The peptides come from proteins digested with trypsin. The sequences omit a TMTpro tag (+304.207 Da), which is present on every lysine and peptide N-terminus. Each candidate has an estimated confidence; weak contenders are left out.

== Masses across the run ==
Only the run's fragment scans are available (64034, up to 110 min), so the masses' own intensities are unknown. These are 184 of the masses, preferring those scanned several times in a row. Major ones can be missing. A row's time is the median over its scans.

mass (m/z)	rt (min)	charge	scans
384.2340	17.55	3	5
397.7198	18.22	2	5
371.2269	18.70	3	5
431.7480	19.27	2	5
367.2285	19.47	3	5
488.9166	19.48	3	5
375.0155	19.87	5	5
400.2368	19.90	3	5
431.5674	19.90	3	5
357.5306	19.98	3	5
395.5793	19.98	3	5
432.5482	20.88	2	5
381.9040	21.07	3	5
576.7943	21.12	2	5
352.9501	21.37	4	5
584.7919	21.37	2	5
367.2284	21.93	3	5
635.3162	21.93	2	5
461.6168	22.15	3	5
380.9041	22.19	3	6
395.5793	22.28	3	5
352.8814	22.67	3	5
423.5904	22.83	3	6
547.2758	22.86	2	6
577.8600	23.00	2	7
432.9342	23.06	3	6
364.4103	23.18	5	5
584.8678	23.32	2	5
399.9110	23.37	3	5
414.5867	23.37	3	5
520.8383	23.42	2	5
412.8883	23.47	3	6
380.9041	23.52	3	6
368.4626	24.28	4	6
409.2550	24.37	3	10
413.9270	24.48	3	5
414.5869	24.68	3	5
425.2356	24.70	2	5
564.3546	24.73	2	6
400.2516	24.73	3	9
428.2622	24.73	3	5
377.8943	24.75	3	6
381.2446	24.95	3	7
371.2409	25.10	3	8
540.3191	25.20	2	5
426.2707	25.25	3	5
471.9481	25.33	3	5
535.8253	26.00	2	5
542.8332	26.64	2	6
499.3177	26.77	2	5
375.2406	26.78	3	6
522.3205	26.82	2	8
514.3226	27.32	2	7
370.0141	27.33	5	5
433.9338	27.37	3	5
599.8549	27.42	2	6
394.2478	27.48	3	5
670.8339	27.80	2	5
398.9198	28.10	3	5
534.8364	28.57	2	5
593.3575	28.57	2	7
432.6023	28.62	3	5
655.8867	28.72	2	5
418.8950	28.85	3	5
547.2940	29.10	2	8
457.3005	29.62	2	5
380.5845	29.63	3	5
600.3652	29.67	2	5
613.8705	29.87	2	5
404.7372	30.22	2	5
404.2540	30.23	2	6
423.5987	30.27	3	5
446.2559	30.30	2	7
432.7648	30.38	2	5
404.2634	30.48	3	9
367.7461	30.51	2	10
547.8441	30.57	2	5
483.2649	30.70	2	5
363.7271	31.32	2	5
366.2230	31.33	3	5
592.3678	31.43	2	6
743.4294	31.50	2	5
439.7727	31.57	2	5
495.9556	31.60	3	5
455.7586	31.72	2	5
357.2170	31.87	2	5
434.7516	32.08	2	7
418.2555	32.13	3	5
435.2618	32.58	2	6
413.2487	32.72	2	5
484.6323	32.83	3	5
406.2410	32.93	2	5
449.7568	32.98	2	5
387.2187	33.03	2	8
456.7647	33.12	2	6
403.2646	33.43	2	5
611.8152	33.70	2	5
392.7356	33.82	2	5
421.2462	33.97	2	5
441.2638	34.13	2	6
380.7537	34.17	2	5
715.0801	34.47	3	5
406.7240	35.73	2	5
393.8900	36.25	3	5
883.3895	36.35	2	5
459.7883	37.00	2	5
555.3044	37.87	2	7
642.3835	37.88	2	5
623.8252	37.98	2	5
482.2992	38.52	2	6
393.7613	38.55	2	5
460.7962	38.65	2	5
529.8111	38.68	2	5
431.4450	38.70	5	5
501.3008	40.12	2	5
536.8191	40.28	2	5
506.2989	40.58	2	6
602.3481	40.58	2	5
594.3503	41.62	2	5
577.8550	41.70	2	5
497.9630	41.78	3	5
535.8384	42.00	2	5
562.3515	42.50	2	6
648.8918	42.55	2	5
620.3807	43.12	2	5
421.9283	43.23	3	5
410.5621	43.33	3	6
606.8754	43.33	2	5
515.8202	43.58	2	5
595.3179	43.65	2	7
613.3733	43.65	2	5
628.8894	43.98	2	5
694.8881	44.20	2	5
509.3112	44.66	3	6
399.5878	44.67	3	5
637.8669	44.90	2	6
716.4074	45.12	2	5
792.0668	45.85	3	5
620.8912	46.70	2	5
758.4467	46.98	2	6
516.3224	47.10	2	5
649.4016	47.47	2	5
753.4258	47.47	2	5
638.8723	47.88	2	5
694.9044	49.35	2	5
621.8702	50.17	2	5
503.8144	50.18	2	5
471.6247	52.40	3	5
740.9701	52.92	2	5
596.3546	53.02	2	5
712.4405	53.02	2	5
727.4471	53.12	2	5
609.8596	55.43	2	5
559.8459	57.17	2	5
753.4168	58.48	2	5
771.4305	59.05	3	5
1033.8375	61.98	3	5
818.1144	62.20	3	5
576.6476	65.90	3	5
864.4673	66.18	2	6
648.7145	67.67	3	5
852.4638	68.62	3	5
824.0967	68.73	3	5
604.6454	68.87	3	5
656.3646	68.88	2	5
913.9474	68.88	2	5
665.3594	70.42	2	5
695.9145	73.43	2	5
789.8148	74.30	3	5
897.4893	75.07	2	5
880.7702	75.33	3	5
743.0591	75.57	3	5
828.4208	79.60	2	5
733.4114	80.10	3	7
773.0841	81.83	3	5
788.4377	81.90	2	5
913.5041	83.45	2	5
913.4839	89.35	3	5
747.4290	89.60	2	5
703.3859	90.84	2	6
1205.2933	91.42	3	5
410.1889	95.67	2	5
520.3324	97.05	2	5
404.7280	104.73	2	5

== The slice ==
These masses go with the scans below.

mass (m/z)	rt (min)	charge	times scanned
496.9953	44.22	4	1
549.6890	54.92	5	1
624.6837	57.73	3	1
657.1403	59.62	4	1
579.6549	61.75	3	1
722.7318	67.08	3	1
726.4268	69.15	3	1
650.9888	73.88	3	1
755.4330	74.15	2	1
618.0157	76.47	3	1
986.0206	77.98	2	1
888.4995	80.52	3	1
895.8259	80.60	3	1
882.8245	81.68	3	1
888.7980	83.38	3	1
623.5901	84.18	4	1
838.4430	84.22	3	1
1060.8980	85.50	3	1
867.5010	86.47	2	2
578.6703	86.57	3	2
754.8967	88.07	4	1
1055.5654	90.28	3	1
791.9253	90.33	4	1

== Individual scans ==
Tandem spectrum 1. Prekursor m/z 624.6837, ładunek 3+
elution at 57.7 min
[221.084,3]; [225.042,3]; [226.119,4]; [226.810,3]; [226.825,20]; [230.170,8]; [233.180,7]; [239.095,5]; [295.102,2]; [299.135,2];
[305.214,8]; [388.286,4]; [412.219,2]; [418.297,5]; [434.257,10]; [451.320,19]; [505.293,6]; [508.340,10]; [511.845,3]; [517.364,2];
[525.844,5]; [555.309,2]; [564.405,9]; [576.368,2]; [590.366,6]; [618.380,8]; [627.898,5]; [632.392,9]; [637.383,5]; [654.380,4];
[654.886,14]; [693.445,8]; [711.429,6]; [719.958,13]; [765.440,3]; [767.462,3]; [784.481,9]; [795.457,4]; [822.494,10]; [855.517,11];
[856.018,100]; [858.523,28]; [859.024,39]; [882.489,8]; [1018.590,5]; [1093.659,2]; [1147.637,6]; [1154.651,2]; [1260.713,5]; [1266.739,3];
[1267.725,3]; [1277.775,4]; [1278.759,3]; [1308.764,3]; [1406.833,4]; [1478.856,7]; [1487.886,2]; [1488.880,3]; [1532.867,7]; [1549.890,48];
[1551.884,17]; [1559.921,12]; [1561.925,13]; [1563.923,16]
Marked peaks: 451.32 (y1 +K) | 508.34 (y2 +G) | 637.38 (y3 +E) | 765.44 (y4 +Q) | 418.30 (b1 +I) | 517.36 (b2 +V) | 632.39 (b3 +D) | 795.46 (b4 +Y) | 882.49 (b5 +S) | 767.46 (a4) | 305.21 (cleaved tag)
Likeliest peptide: IVDYSPQQEGK, fairly confident

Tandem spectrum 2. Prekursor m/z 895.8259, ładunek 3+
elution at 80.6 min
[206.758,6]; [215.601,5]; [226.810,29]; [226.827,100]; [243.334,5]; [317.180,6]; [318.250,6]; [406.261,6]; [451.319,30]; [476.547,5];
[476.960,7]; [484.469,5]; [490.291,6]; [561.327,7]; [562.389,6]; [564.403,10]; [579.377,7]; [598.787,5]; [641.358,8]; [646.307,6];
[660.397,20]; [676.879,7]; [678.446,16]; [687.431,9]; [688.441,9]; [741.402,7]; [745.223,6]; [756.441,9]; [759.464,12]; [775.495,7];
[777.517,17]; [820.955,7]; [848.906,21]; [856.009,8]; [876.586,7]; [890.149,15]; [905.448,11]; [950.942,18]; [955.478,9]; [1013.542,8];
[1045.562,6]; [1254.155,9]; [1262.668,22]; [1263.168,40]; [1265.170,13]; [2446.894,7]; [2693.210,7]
Marked peaks: 451.32 (y1 +K) | 564.40 (y2 +L) | 678.45 (y3 +N) | 777.52 (y4 +V) | 876.59 (y5 +V) | 756.44 (y11++) | 820.96 (y12++ +E) | 1013.54 (y16++) | 490.29 (b2 +GQ) | 561.33 (b3 +A) | 660.40 (b4 +V) | 759.46 (b5 +V) | 1045.56 (b8 +NGD) | 955.48 (y15-NH3++) | 890.15 (parent-NH3+++)
Likeliest peptide: GQAVVNGDEVSAENIVVNLK with a sodium ion in place of a proton (+21.982 Da); the site is not settled, fairly confident

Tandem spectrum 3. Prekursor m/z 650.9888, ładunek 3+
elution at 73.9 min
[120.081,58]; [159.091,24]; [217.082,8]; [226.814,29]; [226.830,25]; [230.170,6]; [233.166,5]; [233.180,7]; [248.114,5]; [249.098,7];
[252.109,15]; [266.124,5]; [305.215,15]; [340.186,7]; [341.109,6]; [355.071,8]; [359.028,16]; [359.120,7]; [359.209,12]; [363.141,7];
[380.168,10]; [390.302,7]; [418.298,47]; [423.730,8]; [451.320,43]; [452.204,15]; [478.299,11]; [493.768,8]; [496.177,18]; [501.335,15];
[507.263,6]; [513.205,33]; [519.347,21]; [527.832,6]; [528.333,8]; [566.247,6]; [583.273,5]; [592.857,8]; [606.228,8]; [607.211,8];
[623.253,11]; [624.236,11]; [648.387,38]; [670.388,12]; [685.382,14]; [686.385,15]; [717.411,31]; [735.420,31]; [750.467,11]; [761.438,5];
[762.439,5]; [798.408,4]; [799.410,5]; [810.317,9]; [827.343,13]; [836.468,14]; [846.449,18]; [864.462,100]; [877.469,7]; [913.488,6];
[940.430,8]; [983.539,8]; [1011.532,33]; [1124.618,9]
Marked peaks: 513.21 (y4) | 827.34 (y6 +WQ) | 940.43 (y7 +L) | 418.30 (b1 +I) | 519.35 (b2 +T) | 648.39 (b3 +E) | 735.42 (b4 +S) | 864.46 (b5 +E) | 1011.53 (b6 +F) | 1124.62 (b7 +L) | 359.12 (y3-NH3) | 496.18 (y4-NH3) | 623.25 (y5-H2O) | 624.24 (y5-NH3) | 810.32 (y6-NH3) | 501.34 (b2-H2O) | 717.41 (b4-H2O) | 846.45 (b5-H2O) | 390.30 (a1) | 836.47 (a5) | 983.54 (a6) | 217.08 (int. ES) | 252.11 (int. HN) | 266.12 (int. QH) | 380.17 (int. QHN) | 452.20 (int. WQH) | 566.25 (int. WQHN) | 120.08 (imm. F) | 159.09 (imm. W) | 305.22 (cleaved tag)
Likeliest peptide: ITESEFLWQHNQD, confident

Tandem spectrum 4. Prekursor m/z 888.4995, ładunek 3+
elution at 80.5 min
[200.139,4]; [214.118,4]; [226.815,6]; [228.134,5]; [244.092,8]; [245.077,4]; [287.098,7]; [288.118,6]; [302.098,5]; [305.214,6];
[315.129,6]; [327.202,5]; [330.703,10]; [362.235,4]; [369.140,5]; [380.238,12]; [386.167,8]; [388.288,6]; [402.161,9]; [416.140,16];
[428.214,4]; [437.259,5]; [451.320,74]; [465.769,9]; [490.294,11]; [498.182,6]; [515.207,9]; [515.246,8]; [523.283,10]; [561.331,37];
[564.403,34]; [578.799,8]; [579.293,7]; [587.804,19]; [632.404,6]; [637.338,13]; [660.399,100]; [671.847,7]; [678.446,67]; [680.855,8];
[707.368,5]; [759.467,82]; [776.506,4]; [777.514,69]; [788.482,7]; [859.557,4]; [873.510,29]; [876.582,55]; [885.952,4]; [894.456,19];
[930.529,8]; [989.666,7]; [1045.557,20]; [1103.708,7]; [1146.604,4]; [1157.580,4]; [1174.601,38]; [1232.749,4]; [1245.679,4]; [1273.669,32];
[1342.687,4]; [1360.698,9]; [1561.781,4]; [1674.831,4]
Against scan 2, this peptide measures about 21.98 Da lighter. The peaks in common include that scan's b4, b5, b8, y1, y2, y3, y4 and y5.
Marked peaks: 451.32 (y1 +K) | 564.40 (y2 +L) | 678.45 (y3 +N) | 777.51 (y4 +V) | 876.58 (y5 +V) | 989.67 (y6 +I) | 1103.71 (y7 +N) | 1232.75 (y8 +E) | 362.24 (b1 +G) | 490.29 (b2 +Q) | 561.33 (b3 +A) | 660.40 (b4 +V) | 759.47 (b5 +V) | 873.51 (b6 +N) | 930.53 (b7 +G) | 1045.56 (b8 +D) | 1174.60 (b9 +E) | 1273.67 (b10 +V) | 1360.70 (b11 +S) | 1674.83 (b14 +AEN) | 859.56 (y5-NH3) | 1157.58 (b9-NH3) | 1342.69 (b11-H2O) | 632.40 (a4) | 1146.60 (a9) | 1245.68 (a10) | 200.14 (int. NI-CO) | 214.12 (int. VN) | 228.13 (int. NI) | 244.09 (int. EN) | 245.08 (int. DE) | 287.10 (int. NGD) | 288.12 (int. SAE) | 302.10 (int. GDE) | 315.13 (int. AEN) | 327.20 (int. NIV) | 386.17 (int. VNGD) | 402.16 (int. SAEN) | 416.14 (int. NGDE) | 428.21 (int. AENI) | 305.21 (cleaved tag)
Likeliest peptide: GQAVVNGDEVSAENIVVNLK, confident

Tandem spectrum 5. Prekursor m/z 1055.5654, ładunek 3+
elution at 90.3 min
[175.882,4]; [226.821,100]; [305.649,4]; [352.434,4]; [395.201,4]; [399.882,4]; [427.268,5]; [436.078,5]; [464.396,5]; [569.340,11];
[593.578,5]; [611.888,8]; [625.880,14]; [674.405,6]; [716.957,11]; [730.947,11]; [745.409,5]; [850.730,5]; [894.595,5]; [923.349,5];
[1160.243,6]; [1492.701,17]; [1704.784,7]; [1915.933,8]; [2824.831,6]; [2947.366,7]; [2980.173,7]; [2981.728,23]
Marked peaks: 1492.70 (y13) | 1704.78 (y15 +PD) | 569.34 (b5++) | 625.88 (b6++ +L) | 674.41 (b7++ +P) | 730.95 (b8++ +I)
Likeliest peptide: ADVDKLPIPDPEDELGYVMNAVR, tentative

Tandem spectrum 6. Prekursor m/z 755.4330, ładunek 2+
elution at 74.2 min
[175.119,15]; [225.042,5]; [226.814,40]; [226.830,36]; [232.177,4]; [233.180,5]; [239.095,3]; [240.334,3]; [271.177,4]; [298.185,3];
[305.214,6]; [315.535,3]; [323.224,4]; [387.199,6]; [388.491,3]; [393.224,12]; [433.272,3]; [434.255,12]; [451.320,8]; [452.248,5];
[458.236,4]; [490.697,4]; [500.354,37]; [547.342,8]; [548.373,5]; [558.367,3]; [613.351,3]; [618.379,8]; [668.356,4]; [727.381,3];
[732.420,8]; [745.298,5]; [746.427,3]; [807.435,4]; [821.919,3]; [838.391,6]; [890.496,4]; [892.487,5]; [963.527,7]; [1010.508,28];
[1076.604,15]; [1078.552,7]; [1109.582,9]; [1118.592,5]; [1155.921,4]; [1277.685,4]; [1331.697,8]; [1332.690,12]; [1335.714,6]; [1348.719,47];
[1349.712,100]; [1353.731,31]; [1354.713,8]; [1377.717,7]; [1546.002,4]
Marked peaks: 175.12 (y1 +R) | 500.35 (y4 +VIL) | 892.49 (y7 +NYD) | 963.53 (y8 +A) | 1076.60 (y9 +L) | 434.26 (b1 +E) | 547.34 (b2 +L) | 618.38 (b3 +A) | 732.42 (b4 +N) | 1010.51 (b6 +YD) | 1109.58 (b7 +V) | 271.18 (y2-NH3) | 746.43 (parent-H2O++) | 305.21 (cleaved tag)
Likeliest peptide: ELANYDVILR, confident
Another precursor seems to contribute: QAAESVIDAFR/2 at m/z 755.91, with 393.22 (y3) | 807.44 (y7) | 1078.55 (y10) | 1118.59 (b8)

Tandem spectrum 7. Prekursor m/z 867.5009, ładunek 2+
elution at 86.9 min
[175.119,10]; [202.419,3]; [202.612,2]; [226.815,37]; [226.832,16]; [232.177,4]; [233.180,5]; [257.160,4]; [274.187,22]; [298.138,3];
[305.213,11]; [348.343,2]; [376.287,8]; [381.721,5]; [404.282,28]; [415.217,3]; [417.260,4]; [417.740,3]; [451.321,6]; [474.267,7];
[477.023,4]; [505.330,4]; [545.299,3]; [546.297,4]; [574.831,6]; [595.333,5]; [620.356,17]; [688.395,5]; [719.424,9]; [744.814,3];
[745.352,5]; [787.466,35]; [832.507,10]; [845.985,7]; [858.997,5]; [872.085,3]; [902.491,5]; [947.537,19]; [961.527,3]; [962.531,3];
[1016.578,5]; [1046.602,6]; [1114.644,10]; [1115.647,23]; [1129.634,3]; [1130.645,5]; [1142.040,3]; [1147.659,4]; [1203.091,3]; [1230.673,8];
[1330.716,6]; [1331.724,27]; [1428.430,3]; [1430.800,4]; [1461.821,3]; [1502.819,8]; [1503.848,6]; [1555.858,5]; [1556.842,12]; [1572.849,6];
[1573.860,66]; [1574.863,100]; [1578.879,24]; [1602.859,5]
Marked peaks: 175.12 (y1 +R) | 274.19 (y2 +V) | 474.27 (y4 +AE) | 688.40 (y6 +TI) | 787.47 (y7 +V) | 902.49 (y8 +D) | 1114.64 (y10 +VI) | 1330.72 (y12 +TD) | 404.28 (b1 +V) | 505.33 (b2 +T) | 620.36 (b3 +D) | 719.42 (b4 +V) | 832.51 (b5 +I) | 947.54 (b6 +D) | 1046.60 (b7 +V) | 1147.66 (b8 +T) | 257.16 (y2-NH3) | 1129.63 (b8-H2O) | 376.29 (a1) | 415.22 (int. TIAE) | 305.21 (cleaved tag)
Likeliest peptide: VTDVIDVTIAEVR, confident

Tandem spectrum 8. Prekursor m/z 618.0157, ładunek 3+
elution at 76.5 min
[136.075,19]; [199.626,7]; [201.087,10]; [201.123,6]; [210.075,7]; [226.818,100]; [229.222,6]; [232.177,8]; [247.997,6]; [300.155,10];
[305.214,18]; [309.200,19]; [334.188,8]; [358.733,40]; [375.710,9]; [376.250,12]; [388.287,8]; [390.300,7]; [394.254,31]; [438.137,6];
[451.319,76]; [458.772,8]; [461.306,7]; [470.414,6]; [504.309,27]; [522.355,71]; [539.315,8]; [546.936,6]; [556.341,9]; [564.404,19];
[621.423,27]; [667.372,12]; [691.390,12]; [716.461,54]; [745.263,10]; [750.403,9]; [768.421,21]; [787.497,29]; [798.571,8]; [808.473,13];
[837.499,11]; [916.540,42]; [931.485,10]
Marked peaks: 451.32 (y1 +K) | 564.40 (y2 +L) | 808.47 (y4 +DE) | 376.25 (b1 +A) | 539.32 (b2 +Y) | 667.37 (b3 +Q) | 768.42 (b4 +T) | 931.49 (b5 +Y) | 750.40 (b4-H2O) | 136.08 (imm. Y) | 305.21 (cleaved tag)
Likeliest peptide: AYQTYIDELK, confident
Another precursor seems to contribute: QAIVAEVSEVAK/3 at m/z 618.04, with 504.31 (b2) | 522.36 (y2) | 621.42 (y3) | 716.46 (b4) | 787.50 (b5) | 837.50 (y5) | 916.54 (b6)

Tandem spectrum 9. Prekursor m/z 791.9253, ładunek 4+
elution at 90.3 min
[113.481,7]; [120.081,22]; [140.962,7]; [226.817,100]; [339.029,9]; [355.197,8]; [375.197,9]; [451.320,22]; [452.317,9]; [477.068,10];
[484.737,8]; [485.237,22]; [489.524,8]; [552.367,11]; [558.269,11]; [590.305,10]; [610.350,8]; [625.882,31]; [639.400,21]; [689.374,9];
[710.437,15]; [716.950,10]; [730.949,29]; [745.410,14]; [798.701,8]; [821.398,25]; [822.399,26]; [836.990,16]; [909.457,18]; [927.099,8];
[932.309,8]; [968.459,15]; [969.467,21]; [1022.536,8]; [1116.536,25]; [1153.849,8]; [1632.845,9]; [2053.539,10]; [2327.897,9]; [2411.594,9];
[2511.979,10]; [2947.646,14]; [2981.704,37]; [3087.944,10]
Marked peaks: 590.31 (y5) | 689.37 (y6 +V) | 909.46 (y8 +GY) | 1022.54 (y9 +L) | 625.88 (b6++) | 730.95 (b8++ +PI) | 836.99 (b10++ +PD)
Likeliest peptide: ADVDKLPIPDPEDELGYVMNAVR, fairly confident
Another precursor seems to contribute: SEEGNFFYGVEVASTK/3 at m/z 791.41, with 451.32 (y1) | 552.37 (y2) | 639.40 (y3) | 710.44 (y4) | 821.40 (b5) | 968.46 (b6)

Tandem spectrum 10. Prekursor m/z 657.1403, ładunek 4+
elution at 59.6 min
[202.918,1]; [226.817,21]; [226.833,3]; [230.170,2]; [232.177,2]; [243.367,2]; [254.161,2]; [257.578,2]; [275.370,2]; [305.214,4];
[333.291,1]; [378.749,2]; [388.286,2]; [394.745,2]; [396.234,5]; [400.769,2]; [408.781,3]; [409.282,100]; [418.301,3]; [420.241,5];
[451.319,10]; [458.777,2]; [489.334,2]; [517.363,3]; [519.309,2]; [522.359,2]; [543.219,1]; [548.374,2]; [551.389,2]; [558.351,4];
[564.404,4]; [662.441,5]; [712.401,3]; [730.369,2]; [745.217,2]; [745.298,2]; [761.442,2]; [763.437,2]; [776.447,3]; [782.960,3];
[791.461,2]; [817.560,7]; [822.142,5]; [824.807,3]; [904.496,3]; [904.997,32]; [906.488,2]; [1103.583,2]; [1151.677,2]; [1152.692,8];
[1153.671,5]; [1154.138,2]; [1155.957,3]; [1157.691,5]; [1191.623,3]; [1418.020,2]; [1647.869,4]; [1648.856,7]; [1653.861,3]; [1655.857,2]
Marked peaks: 451.32 (y1 +K) | 564.40 (y2 +L) | 817.56 (y4 +PR) | 409.28 (y4++) | 420.24 (b1 +D) | 519.31 (b2 +V) | 776.45 (b5 +VSA) | 782.96 (b9++) | 905.00 (b11++ +ED) | 400.77 (y4-NH3++) | 254.16 (int. PR) | 305.21 (cleaved tag)
Likeliest peptide: DVVSAQKLDEDPRLK, confident

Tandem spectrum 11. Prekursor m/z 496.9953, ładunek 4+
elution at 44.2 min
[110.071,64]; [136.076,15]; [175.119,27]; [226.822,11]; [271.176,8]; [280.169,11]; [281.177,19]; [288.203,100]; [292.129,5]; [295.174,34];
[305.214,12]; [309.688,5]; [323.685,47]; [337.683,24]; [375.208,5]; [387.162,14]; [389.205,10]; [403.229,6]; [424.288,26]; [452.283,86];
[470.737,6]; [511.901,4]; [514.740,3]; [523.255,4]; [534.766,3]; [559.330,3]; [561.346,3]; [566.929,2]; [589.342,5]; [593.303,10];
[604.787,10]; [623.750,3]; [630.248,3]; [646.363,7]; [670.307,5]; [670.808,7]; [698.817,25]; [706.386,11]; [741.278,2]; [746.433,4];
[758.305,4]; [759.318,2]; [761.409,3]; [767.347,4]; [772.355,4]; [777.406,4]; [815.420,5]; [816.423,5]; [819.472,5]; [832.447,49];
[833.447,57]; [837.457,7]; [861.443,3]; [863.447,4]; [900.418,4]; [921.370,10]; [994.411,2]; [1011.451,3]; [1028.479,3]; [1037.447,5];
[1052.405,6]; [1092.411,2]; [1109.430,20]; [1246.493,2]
Marked peaks: 175.12 (y1 +R) | 288.20 (y2 +I) | 403.23 (y3 +D) | 559.33 (y4 +R) | 280.17 (y4++) | 337.68 (y5++ +D) | 523.26 (y8++ +QQD) | 604.79 (y9++ +Y) | 670.31 (y10++ +M) | 698.82 (y11++ +G) | 767.35 (y12++ +H) | 511.90 (y12+++) | 452.28 (b1 +F) | 589.34 (b2 +H) | 295.17 (b2++) | 646.36 (b3 +G) | 323.69 (b3++) | 777.41 (b4 +M) | 389.21 (b4++) | 470.74 (b5++ +Y) | 534.77 (b6++ +Q) | 271.18 (y2-NH3) | 772.36 (y6-NH3) | 900.42 (y7-NH3) | 1028.48 (y8-NH3) | 514.74 (y8-NH3++) | 424.29 (a1) | 561.35 (a2) | 292.13 (int. YQ) | 387.16 (int. DDR) | 110.07 (imm. H) | 136.08 (imm. Y) | 305.21 (cleaved tag) | 670.81 (y10++ 13C)
Likeliest peptide: FHGMYQQDDRDIR, confident

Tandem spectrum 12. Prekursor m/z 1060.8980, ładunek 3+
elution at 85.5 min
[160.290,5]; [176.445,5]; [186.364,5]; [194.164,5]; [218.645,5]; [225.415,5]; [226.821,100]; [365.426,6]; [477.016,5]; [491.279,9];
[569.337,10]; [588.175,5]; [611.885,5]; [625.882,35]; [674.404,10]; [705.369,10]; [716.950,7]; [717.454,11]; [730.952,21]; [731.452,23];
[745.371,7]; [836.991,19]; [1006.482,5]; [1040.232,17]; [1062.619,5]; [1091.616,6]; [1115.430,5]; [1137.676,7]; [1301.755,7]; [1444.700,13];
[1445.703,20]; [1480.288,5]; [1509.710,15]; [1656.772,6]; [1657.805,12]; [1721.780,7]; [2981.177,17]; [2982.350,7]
Compared with scan 9, the neutral mass is about 16.00 Da heavier. Recurring here: scan 9's b6++, b8++ and b10++.
Marked peaks: 491.28 (b2 +AD) | 705.37 (b4 +VD) | 1137.68 (b5 +K) | 569.34 (b5++) | 625.88 (b6++ +L) | 674.40 (b7++ +P) | 730.95 (b8++ +I) | 836.99 (b10++ +PD) | 1444.70 (y13-CH4SO) | 731.45 (b8++ 13C) | 1445.70 (y13-CH4SO 13C)
Likeliest peptide: ADVDKLPIPDPEDELGYVM(ox)NAVR, fairly confident

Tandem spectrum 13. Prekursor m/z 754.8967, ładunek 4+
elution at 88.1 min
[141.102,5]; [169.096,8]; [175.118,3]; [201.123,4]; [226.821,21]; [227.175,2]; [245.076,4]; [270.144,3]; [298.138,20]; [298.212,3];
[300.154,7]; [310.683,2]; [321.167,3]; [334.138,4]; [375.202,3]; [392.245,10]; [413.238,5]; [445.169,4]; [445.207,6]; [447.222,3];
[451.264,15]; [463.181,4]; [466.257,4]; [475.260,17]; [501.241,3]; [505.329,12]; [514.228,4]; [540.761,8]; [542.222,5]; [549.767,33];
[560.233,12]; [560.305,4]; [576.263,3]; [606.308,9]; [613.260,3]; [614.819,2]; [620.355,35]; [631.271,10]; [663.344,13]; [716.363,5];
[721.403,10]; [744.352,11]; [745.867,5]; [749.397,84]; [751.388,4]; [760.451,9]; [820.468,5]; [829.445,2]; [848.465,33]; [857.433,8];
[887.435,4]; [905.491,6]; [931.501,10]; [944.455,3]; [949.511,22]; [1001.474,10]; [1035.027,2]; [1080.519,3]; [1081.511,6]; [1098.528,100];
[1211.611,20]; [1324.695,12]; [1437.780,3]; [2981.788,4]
Marked peaks: 175.12 (y1 +R) | 451.26 (y3 +YL) | 663.34 (y5 +PD) | 887.44 (y7 +HS) | 944.46 (y8 +G) | 1001.47 (y9 +G) | 501.24 (y9++) | 1098.53 (y10 +P) | 549.77 (y10++) | 1211.61 (y11 +L) | 606.31 (y11++) | 1324.70 (y12 +L) | 1437.78 (y13 +L) | 392.25 (b1 +S) | 505.33 (b2 +I) | 620.36 (b3 +D) | 749.40 (b4 +E) | 848.47 (b5 +V) | 949.51 (b6 +T) | 1080.52 (y10-H2O) | 1081.51 (y10-NH3) | 540.76 (y10-H2O++) | 931.50 (b6-H2O) | 721.40 (a4) | 820.47 (a5) | 141.10 (int. PA-CO) | 169.10 (int. PA) | 201.12 (int. VT) | 227.18 (int. LL) | 245.08 (int. DE) | 270.14 (int. TPA) | 298.14 (int. PAE) | 298.21 (int. ALL) | 300.15 (int. DAL) | 334.14 (int. FDA) | 413.24 (int. DALL) | 445.21 (int. PAEF) | 447.22 (int. FDAL) | 463.18 (int. AEFD) | 560.23 (int. PAEFD) | 631.27 (int. PAEFDA)
Likeliest peptide: SIDEVTPAEFDALLLPGGHSPDYLR, confident

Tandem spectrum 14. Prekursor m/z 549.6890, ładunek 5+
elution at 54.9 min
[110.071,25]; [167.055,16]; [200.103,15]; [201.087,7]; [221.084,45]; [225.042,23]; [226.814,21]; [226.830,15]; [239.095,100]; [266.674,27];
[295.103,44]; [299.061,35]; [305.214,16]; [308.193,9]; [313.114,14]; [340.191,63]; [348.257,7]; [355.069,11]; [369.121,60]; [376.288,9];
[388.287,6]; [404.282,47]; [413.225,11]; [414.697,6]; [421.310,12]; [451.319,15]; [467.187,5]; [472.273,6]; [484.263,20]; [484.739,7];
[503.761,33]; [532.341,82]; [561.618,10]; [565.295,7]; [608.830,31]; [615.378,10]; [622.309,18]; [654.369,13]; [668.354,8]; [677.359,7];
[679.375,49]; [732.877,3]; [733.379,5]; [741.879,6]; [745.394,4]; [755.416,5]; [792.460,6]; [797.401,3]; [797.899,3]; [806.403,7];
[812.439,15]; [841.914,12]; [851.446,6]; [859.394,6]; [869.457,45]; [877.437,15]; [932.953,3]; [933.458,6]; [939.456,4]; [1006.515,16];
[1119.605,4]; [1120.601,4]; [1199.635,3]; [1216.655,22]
Marked peaks: 413.23 (y3 +HTR) | 484.26 (y4 +A) | 654.37 (y6 +GI) | 755.42 (y7 +T) | 812.44 (y8 +G) | 869.46 (y9 +G) | 1006.52 (y10 +H) | 503.76 (y10++) | 1119.61 (y11 +L) | 1216.66 (y12 +P) | 608.83 (y12++) | 677.36 (y13++ +H) | 741.88 (y14++ +E) | 806.40 (y15++ +E) | 841.91 (y16++ +A) | 561.62 (y16+++) | 877.44 (y17++ +A) | 404.28 (b1 +V) | 532.34 (b2 +Q) | 679.38 (b3 +M(ox)) | 792.46 (b4 +L) | 851.45 (y9-H2O) | 1199.64 (y12-NH3) | 668.35 (y13-H2O++) | 732.88 (y14-H2O++) | 797.40 (y15-H2O++) | 932.95 (y18-NH3++) | 615.38 (b3-CH4SO) | 376.29 (a1) | 200.10 (int. AQ) | 201.09 (int. AE) | 467.19 (int. AEEH) | 110.07 (imm. H) | 305.21 (cleaved tag) | 733.38 (y14-H2O++ 13C) | 797.90 (y15-H2O++ 13C) | 933.46 (y18-NH3++ 13C) | 1120.60 (y11 13C)
Likeliest peptide: VQM(ox)LAQAAEEHPLHGGTGIAHTR, confident

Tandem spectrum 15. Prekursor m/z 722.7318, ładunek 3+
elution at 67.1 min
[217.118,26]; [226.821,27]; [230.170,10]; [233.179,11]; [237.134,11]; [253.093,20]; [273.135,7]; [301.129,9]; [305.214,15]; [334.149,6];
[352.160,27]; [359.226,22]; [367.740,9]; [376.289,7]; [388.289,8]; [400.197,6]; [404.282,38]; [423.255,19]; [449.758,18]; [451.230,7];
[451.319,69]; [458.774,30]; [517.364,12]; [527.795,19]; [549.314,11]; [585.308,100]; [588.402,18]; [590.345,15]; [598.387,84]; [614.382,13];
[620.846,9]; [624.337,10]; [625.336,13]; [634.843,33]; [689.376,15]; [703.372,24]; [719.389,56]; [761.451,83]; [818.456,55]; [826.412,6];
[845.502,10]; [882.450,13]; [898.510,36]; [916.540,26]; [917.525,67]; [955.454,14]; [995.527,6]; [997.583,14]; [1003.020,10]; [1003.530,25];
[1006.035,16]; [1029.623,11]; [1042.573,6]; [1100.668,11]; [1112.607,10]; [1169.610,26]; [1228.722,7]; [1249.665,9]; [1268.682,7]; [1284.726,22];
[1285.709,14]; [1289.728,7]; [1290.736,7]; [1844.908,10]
Marked peaks: 451.32 (y1 +K) | 598.39 (y2 +F) | 761.45 (y3 +Y) | 898.51 (y4 +H) | 449.76 (y4++) | 997.58 (y5 +V) | 1112.61 (y6 +D) | 1249.67 (y7 +H) | 625.34 (y7++) | 404.28 (b1 +V) | 590.35 (b3 +GE) | 719.39 (b4 +E) | 818.46 (b5 +V) | 917.53 (b6 +V) | 527.80 (b7++ +H) | 1169.61 (b8 +D) | 585.31 (b8++) | 1268.68 (b9 +V) | 634.84 (b9++) | 703.37 (b10++ +H) | 376.29 (a1) | 237.13 (int. VH) | 253.09 (int. HD) | 273.14 (int. HY-CO) | 301.13 (int. HY) | 352.16 (int. VHD) | 400.20 (int. VHY) | 451.23 (int. VVHD) | 305.21 (cleaved tag)
Likeliest peptide: VGEEVVHDVHYFK, confident

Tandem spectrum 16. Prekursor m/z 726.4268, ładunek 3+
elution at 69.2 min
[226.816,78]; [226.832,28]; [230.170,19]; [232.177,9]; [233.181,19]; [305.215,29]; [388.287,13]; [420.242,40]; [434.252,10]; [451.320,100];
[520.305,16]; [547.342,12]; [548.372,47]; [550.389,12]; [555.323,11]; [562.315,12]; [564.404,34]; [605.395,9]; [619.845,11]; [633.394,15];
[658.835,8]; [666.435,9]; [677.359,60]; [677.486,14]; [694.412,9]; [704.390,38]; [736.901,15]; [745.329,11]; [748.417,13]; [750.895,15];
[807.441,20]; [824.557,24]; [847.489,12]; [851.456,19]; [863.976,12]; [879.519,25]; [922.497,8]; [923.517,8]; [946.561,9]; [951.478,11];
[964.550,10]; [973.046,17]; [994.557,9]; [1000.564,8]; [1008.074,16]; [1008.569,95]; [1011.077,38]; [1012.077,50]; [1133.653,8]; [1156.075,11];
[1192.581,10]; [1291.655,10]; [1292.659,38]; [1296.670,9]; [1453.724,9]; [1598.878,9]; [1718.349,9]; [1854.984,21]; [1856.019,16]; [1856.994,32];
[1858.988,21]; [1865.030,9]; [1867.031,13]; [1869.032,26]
Marked peaks: 451.32 (y1 +K) | 564.40 (y2 +L) | 677.49 (y3 +L) | 824.56 (y4 +F) | 879.52 (y10++) | 420.24 (b1 +D) | 555.32 (b5++) | 619.85 (b6++ +E) | 677.36 (b7++ +D) | 750.90 (b8++ +F) | 807.44 (b9++ +L) | 863.98 (b10++ +L) | 520.31 (a3) | 748.42 (int. GEKE) | 305.22 (cleaved tag)
Likeliest peptide: DAGEKEDFLLK, confident

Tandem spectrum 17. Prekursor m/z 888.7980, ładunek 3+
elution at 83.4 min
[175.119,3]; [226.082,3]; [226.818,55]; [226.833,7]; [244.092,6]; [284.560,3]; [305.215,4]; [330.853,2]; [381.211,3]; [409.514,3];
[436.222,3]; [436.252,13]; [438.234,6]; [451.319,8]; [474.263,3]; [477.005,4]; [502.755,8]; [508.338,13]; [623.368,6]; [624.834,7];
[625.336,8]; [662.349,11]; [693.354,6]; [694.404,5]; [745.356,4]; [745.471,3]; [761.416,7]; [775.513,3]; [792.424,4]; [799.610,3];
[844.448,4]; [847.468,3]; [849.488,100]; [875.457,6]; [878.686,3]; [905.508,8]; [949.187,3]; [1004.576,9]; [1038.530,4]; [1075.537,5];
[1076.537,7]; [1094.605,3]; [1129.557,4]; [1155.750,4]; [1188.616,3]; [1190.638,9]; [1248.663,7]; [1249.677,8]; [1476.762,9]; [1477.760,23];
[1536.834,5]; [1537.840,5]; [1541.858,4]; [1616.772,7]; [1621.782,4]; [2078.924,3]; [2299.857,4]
Marked peaks: 175.12 (y1 +R) | 474.26 (y4 +IGE) | 844.45 (y8) | 1038.53 (y10 +GH) | 1248.66 (y12 +PL) | 624.83 (y12++) | 1476.76 (y14 +PM) | 436.25 (b1 +M) | 662.35 (b3 +PE) | 761.42 (b4 +V) | 875.46 (b5 +N) | 1075.54 (b7 +EA) | 1188.62 (b8 +I) | 847.47 (a5) | 305.22 (cleaved tag) | 625.34 (y12++ 13C)
Likeliest peptide: MPEVNEAIPMPLGHGALEIGER, confident

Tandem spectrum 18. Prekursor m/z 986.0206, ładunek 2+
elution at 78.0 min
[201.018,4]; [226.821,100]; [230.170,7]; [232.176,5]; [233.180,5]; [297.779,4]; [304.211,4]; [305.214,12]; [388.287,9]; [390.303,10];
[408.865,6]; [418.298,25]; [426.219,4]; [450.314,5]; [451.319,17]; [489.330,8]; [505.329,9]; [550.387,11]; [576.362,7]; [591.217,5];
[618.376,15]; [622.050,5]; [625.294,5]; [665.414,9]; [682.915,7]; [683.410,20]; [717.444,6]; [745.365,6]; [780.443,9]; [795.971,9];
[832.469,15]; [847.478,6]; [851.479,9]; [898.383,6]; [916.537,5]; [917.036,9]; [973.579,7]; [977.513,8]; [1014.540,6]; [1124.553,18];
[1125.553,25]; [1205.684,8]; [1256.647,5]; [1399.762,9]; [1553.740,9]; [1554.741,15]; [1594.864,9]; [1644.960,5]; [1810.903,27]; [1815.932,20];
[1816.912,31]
Marked peaks: 625.29 (y5) | 898.38 (y8 +SGE) | 1124.55 (y10 +LL) | 1553.74 (y15) | 418.30 (b1 +L) | 505.33 (b2 +S) | 576.36 (b3 +A) | 847.48 (b6 +GVD) | 1399.76 (b12-H2O) | 390.30 (a1) | 977.51 (parent-NH3++) | 305.21 (cleaved tag) | 1125.55 (y10 13C) | 1554.74 (y15 13C)
Likeliest peptide: LSAGVDLLSGEAEYSR, fairly confident

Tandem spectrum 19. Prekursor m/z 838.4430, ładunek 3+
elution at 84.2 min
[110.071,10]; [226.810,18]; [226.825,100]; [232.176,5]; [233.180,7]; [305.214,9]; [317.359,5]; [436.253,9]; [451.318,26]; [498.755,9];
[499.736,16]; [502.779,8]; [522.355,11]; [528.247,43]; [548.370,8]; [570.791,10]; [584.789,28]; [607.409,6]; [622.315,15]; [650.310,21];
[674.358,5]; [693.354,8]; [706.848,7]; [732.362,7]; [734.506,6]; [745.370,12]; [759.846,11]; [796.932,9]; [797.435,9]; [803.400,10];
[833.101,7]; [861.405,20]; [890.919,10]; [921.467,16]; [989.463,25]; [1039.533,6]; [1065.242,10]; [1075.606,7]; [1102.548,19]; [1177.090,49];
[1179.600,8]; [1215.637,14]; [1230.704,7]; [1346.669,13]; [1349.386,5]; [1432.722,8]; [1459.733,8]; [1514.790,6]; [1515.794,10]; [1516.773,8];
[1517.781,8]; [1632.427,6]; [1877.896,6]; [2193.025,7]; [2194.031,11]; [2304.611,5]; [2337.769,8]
Marked peaks: 451.32 (y1 +K) | 522.36 (y2 +A) | 734.51 (y4 +VL) | 1230.70 (y8) | 796.93 (y11++ +AYQ) | 1039.53 (y16++) | 436.25 (b1 +M) | 622.32 (b3 +AD) | 693.35 (b4 +A) | 921.47 (b6 +ID) | 305.21 (cleaved tag) | 797.44 (y11++ 13C)
Likeliest peptide: MADAIDAYQPDYVVLAK with a sodium ion in place of a proton (+21.982 Da) (unlocalised), tentative

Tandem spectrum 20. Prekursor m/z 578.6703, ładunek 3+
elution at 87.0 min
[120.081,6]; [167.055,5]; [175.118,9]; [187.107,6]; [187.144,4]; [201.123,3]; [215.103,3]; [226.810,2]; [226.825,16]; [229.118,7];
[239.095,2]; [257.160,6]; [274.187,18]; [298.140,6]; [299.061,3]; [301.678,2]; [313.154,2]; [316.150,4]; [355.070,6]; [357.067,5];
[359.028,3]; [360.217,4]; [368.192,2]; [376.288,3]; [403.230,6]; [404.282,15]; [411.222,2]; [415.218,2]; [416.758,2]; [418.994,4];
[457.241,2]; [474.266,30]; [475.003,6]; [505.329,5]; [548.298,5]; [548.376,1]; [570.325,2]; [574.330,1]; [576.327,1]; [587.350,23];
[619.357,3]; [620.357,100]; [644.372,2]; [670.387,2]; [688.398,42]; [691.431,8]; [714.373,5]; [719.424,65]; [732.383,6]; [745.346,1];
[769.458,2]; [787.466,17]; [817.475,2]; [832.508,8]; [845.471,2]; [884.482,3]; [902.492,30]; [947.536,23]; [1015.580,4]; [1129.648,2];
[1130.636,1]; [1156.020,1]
The same neutral mass as scan 7, in a different charge state and at about the same time. Recurring here: that scan's b5, b6, y1, y2, y4, y6, y7 and y8.
Marked peaks: 175.12 (y1 +R) | 274.19 (y2 +V) | 403.23 (y3 +E) | 474.27 (y4 +A) | 587.35 (y5 +I) | 688.40 (y6 +T) | 787.47 (y7 +V) | 902.49 (y8 +D) | 1015.58 (y9 +I) | 404.28 (b1 +V) | 505.33 (b2 +T) | 620.36 (b3 +D) | 719.42 (b4 +V) | 832.51 (b5 +I) | 947.54 (b6 +D) | 257.16 (y2-NH3) | 457.24 (y4-NH3) | 570.33 (y5-NH3) | 670.39 (y6-H2O) | 769.46 (y7-H2O) | 884.48 (y8-H2O) | 1129.65 (b8-H2O) | 376.29 (a1) | 691.43 (a4) | 187.11 (int. DV-CO) | 201.12 (int. VT) | 215.10 (int. DV) | 229.12 (int. ID) | 298.14 (int. TDV-H2O) | 316.15 (int. TDV) | 415.22 (int. TIAE)
Likeliest peptide: VTDVIDVTIAEVR, confident

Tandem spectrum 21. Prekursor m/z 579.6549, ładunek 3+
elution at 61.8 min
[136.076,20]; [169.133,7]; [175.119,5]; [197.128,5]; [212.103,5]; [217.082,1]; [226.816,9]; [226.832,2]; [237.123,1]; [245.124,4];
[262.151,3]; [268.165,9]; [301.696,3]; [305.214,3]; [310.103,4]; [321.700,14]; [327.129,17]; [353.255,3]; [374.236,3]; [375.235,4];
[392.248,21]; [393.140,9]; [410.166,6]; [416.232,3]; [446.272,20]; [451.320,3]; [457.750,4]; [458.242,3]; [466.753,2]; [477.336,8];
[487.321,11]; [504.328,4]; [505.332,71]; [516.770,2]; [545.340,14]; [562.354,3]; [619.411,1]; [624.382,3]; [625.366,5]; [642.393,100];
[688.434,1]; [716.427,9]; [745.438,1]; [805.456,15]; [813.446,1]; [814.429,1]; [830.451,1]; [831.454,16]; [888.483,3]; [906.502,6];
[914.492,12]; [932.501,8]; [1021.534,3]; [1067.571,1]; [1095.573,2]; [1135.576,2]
Marked peaks: 175.12 (y1 +R) | 262.15 (y2 +S) | 375.24 (y3 +I) | 446.27 (y4 +A) | 545.34 (y5 +V) | 642.39 (y6 +P) | 321.70 (y6++) | 805.46 (y7 +Y) | 906.50 (y8 +T) | 1021.53 (y9 +D) | 1135.58 (y10 +N) | 392.25 (b1 +S) | 505.33 (b2 +L) | 716.43 (b4 +PN) | 831.45 (b5 +D) | 932.50 (b6 +T) | 1095.57 (b7 +Y) | 245.12 (y2-NH3) | 624.38 (y6-H2O) | 625.37 (y6-NH3) | 487.32 (b2-H2O) | 813.45 (b5-H2O) | 814.43 (b5-NH3) | 914.49 (b6-H2O) | 477.34 (a2) | 688.43 (a4) | 1067.57 (a7) | 169.13 (int. PV-CO) | 197.13 (int. PV) | 212.10 (int. PN) | 217.08 (int. DT) | 268.17 (int. PVA) | 327.13 (int. PND) | 136.08 (imm. Y) | 305.21 (cleaved tag)
Likeliest peptide: SLPNDTYPVAISR, confident

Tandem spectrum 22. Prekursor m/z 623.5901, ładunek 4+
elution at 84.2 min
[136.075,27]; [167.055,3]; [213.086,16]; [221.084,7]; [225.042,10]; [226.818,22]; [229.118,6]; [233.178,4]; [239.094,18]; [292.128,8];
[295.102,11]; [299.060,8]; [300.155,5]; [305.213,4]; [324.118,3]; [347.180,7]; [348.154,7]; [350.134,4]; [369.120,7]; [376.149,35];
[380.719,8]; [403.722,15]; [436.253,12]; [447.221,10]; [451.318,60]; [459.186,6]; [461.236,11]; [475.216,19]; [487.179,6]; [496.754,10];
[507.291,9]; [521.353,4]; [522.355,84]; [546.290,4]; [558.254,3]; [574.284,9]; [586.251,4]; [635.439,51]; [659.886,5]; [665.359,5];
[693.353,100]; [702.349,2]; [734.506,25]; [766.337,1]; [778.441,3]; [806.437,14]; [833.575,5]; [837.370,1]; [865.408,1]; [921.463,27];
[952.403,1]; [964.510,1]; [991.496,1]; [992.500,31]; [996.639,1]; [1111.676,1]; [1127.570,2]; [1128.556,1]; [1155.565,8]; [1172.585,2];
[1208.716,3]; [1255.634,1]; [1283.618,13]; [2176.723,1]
Marked peaks: 451.32 (y1 +K) | 522.36 (y2 +A) | 635.44 (y3 +L) | 734.51 (y4 +V) | 833.58 (y5 +V) | 996.64 (y6 +Y) | 1208.72 (y8 +PD) | 436.25 (b1 +M) | 507.29 (b2 +A) | 693.35 (b4 +DA) | 806.44 (b5 +I) | 921.46 (b6 +D) | 992.50 (b7 +A) | 1155.57 (b8 +Y) | 1283.62 (b9 +Q) | 659.89 (y9-H2O++) | 665.36 (a4) | 778.44 (a5) | 964.51 (a7) | 1127.57 (a8) | 1255.63 (a9) | 213.09 (int. PD) | 229.12 (int. ID) | 292.13 (int. YQ) | 300.16 (int. DAI) | 350.13 (int. DAY) | 376.15 (int. PDY) | 475.22 (int. PDYV) | 574.28 (int. PDYVV) | 136.08 (imm. Y) | 305.21 (cleaved tag)
Likeliest peptide: MADAIDAYQPDYVVLAK, confident

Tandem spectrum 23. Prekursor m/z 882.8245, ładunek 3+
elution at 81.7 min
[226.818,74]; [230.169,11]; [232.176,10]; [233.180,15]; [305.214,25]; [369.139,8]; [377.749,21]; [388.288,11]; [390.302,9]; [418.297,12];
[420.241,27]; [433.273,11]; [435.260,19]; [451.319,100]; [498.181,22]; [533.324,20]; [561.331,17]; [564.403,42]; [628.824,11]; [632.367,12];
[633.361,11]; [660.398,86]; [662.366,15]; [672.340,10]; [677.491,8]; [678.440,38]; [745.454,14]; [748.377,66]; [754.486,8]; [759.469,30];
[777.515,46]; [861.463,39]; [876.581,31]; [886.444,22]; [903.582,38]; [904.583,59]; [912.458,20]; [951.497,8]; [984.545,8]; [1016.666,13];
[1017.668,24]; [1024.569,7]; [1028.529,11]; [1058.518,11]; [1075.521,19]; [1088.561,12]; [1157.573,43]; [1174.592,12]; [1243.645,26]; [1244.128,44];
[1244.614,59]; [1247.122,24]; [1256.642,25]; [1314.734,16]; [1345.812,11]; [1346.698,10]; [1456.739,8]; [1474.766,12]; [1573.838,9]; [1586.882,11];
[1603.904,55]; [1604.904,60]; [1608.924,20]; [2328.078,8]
Relative to scan 4, this peptide measures about 17.03 Da lighter. Shared peaks include scan 4's b3, b4, b5, y1, y2, y3, y4 and y5. Shifted by that mass: that scan's b8 to 1028.53, b9 to 1157.57, b10 to 1256.64.
Marked peaks: 451.32 (y1 +K) | 564.40 (y2 +L) | 678.44 (y3 +N) | 777.52 (y4 +V) | 876.58 (y5 +V) | 745.45 (y11++) | 561.33 (b3 +GQA) | 660.40 (b4 +V) | 759.47 (b5 +V) | 1028.53 (b8 +N(-nh3)GD) | 1157.57 (b9 +E) | 1256.64 (b10 +V) | 369.14 (int. VN(-nh3)GD) | 305.21 (cleaved tag)
Likeliest peptide: GQAVVN(-nh3)GDEVSAENIVVNLK, leaning

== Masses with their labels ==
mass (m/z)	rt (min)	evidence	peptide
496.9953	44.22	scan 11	FHGMYQQDDRDIR
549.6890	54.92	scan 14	VQM(ox)LAQAAEEHPLHGGTGIAHTR
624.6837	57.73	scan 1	IVDYSPQQEGK
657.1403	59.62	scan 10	DVVSAQKLDEDPRLK
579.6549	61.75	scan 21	SLPNDTYPVAISR
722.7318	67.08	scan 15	VGEEVVHDVHYFK
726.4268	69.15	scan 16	DAGEKEDFLLK
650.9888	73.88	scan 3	ITESEFLWQHNQD
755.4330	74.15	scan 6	ELANYDVILR
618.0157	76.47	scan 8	AYQTYIDELK
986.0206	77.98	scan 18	LSAGVDLLSGEAEYSR
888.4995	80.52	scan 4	GQAVVNGDEVSAENIVVNLK
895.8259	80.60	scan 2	GQAVVNGDEVSAENIVVNLK plus a sodium ion in place of a proton (+21.982 Da), site not determined
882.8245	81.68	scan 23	GQAVVN(-nh3)GDEVSAENIVVNLK (uncertain)
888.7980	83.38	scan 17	MPEVNEAIPMPLGHGALEIGER
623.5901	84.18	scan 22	MADAIDAYQPDYVVLAK
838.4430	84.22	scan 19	MADAIDAYQPDYVVLAK plus a sodium ion in place of a proton (+21.982 Da), site not determined (only a guess)
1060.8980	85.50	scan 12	ADVDKLPIPDPEDELGYVM(ox)NAVR
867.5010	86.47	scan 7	VTDVIDVTIAEVR
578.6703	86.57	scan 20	VTDVIDVTIAEVR
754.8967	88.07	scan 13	SIDEVTPAEFDALLLPGGHSPDYLR
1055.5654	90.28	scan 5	ADVDKLPIPDPEDELGYVMNAVR (uncertain)
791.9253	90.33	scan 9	ADVDKLPIPDPEDELGYVMNAVR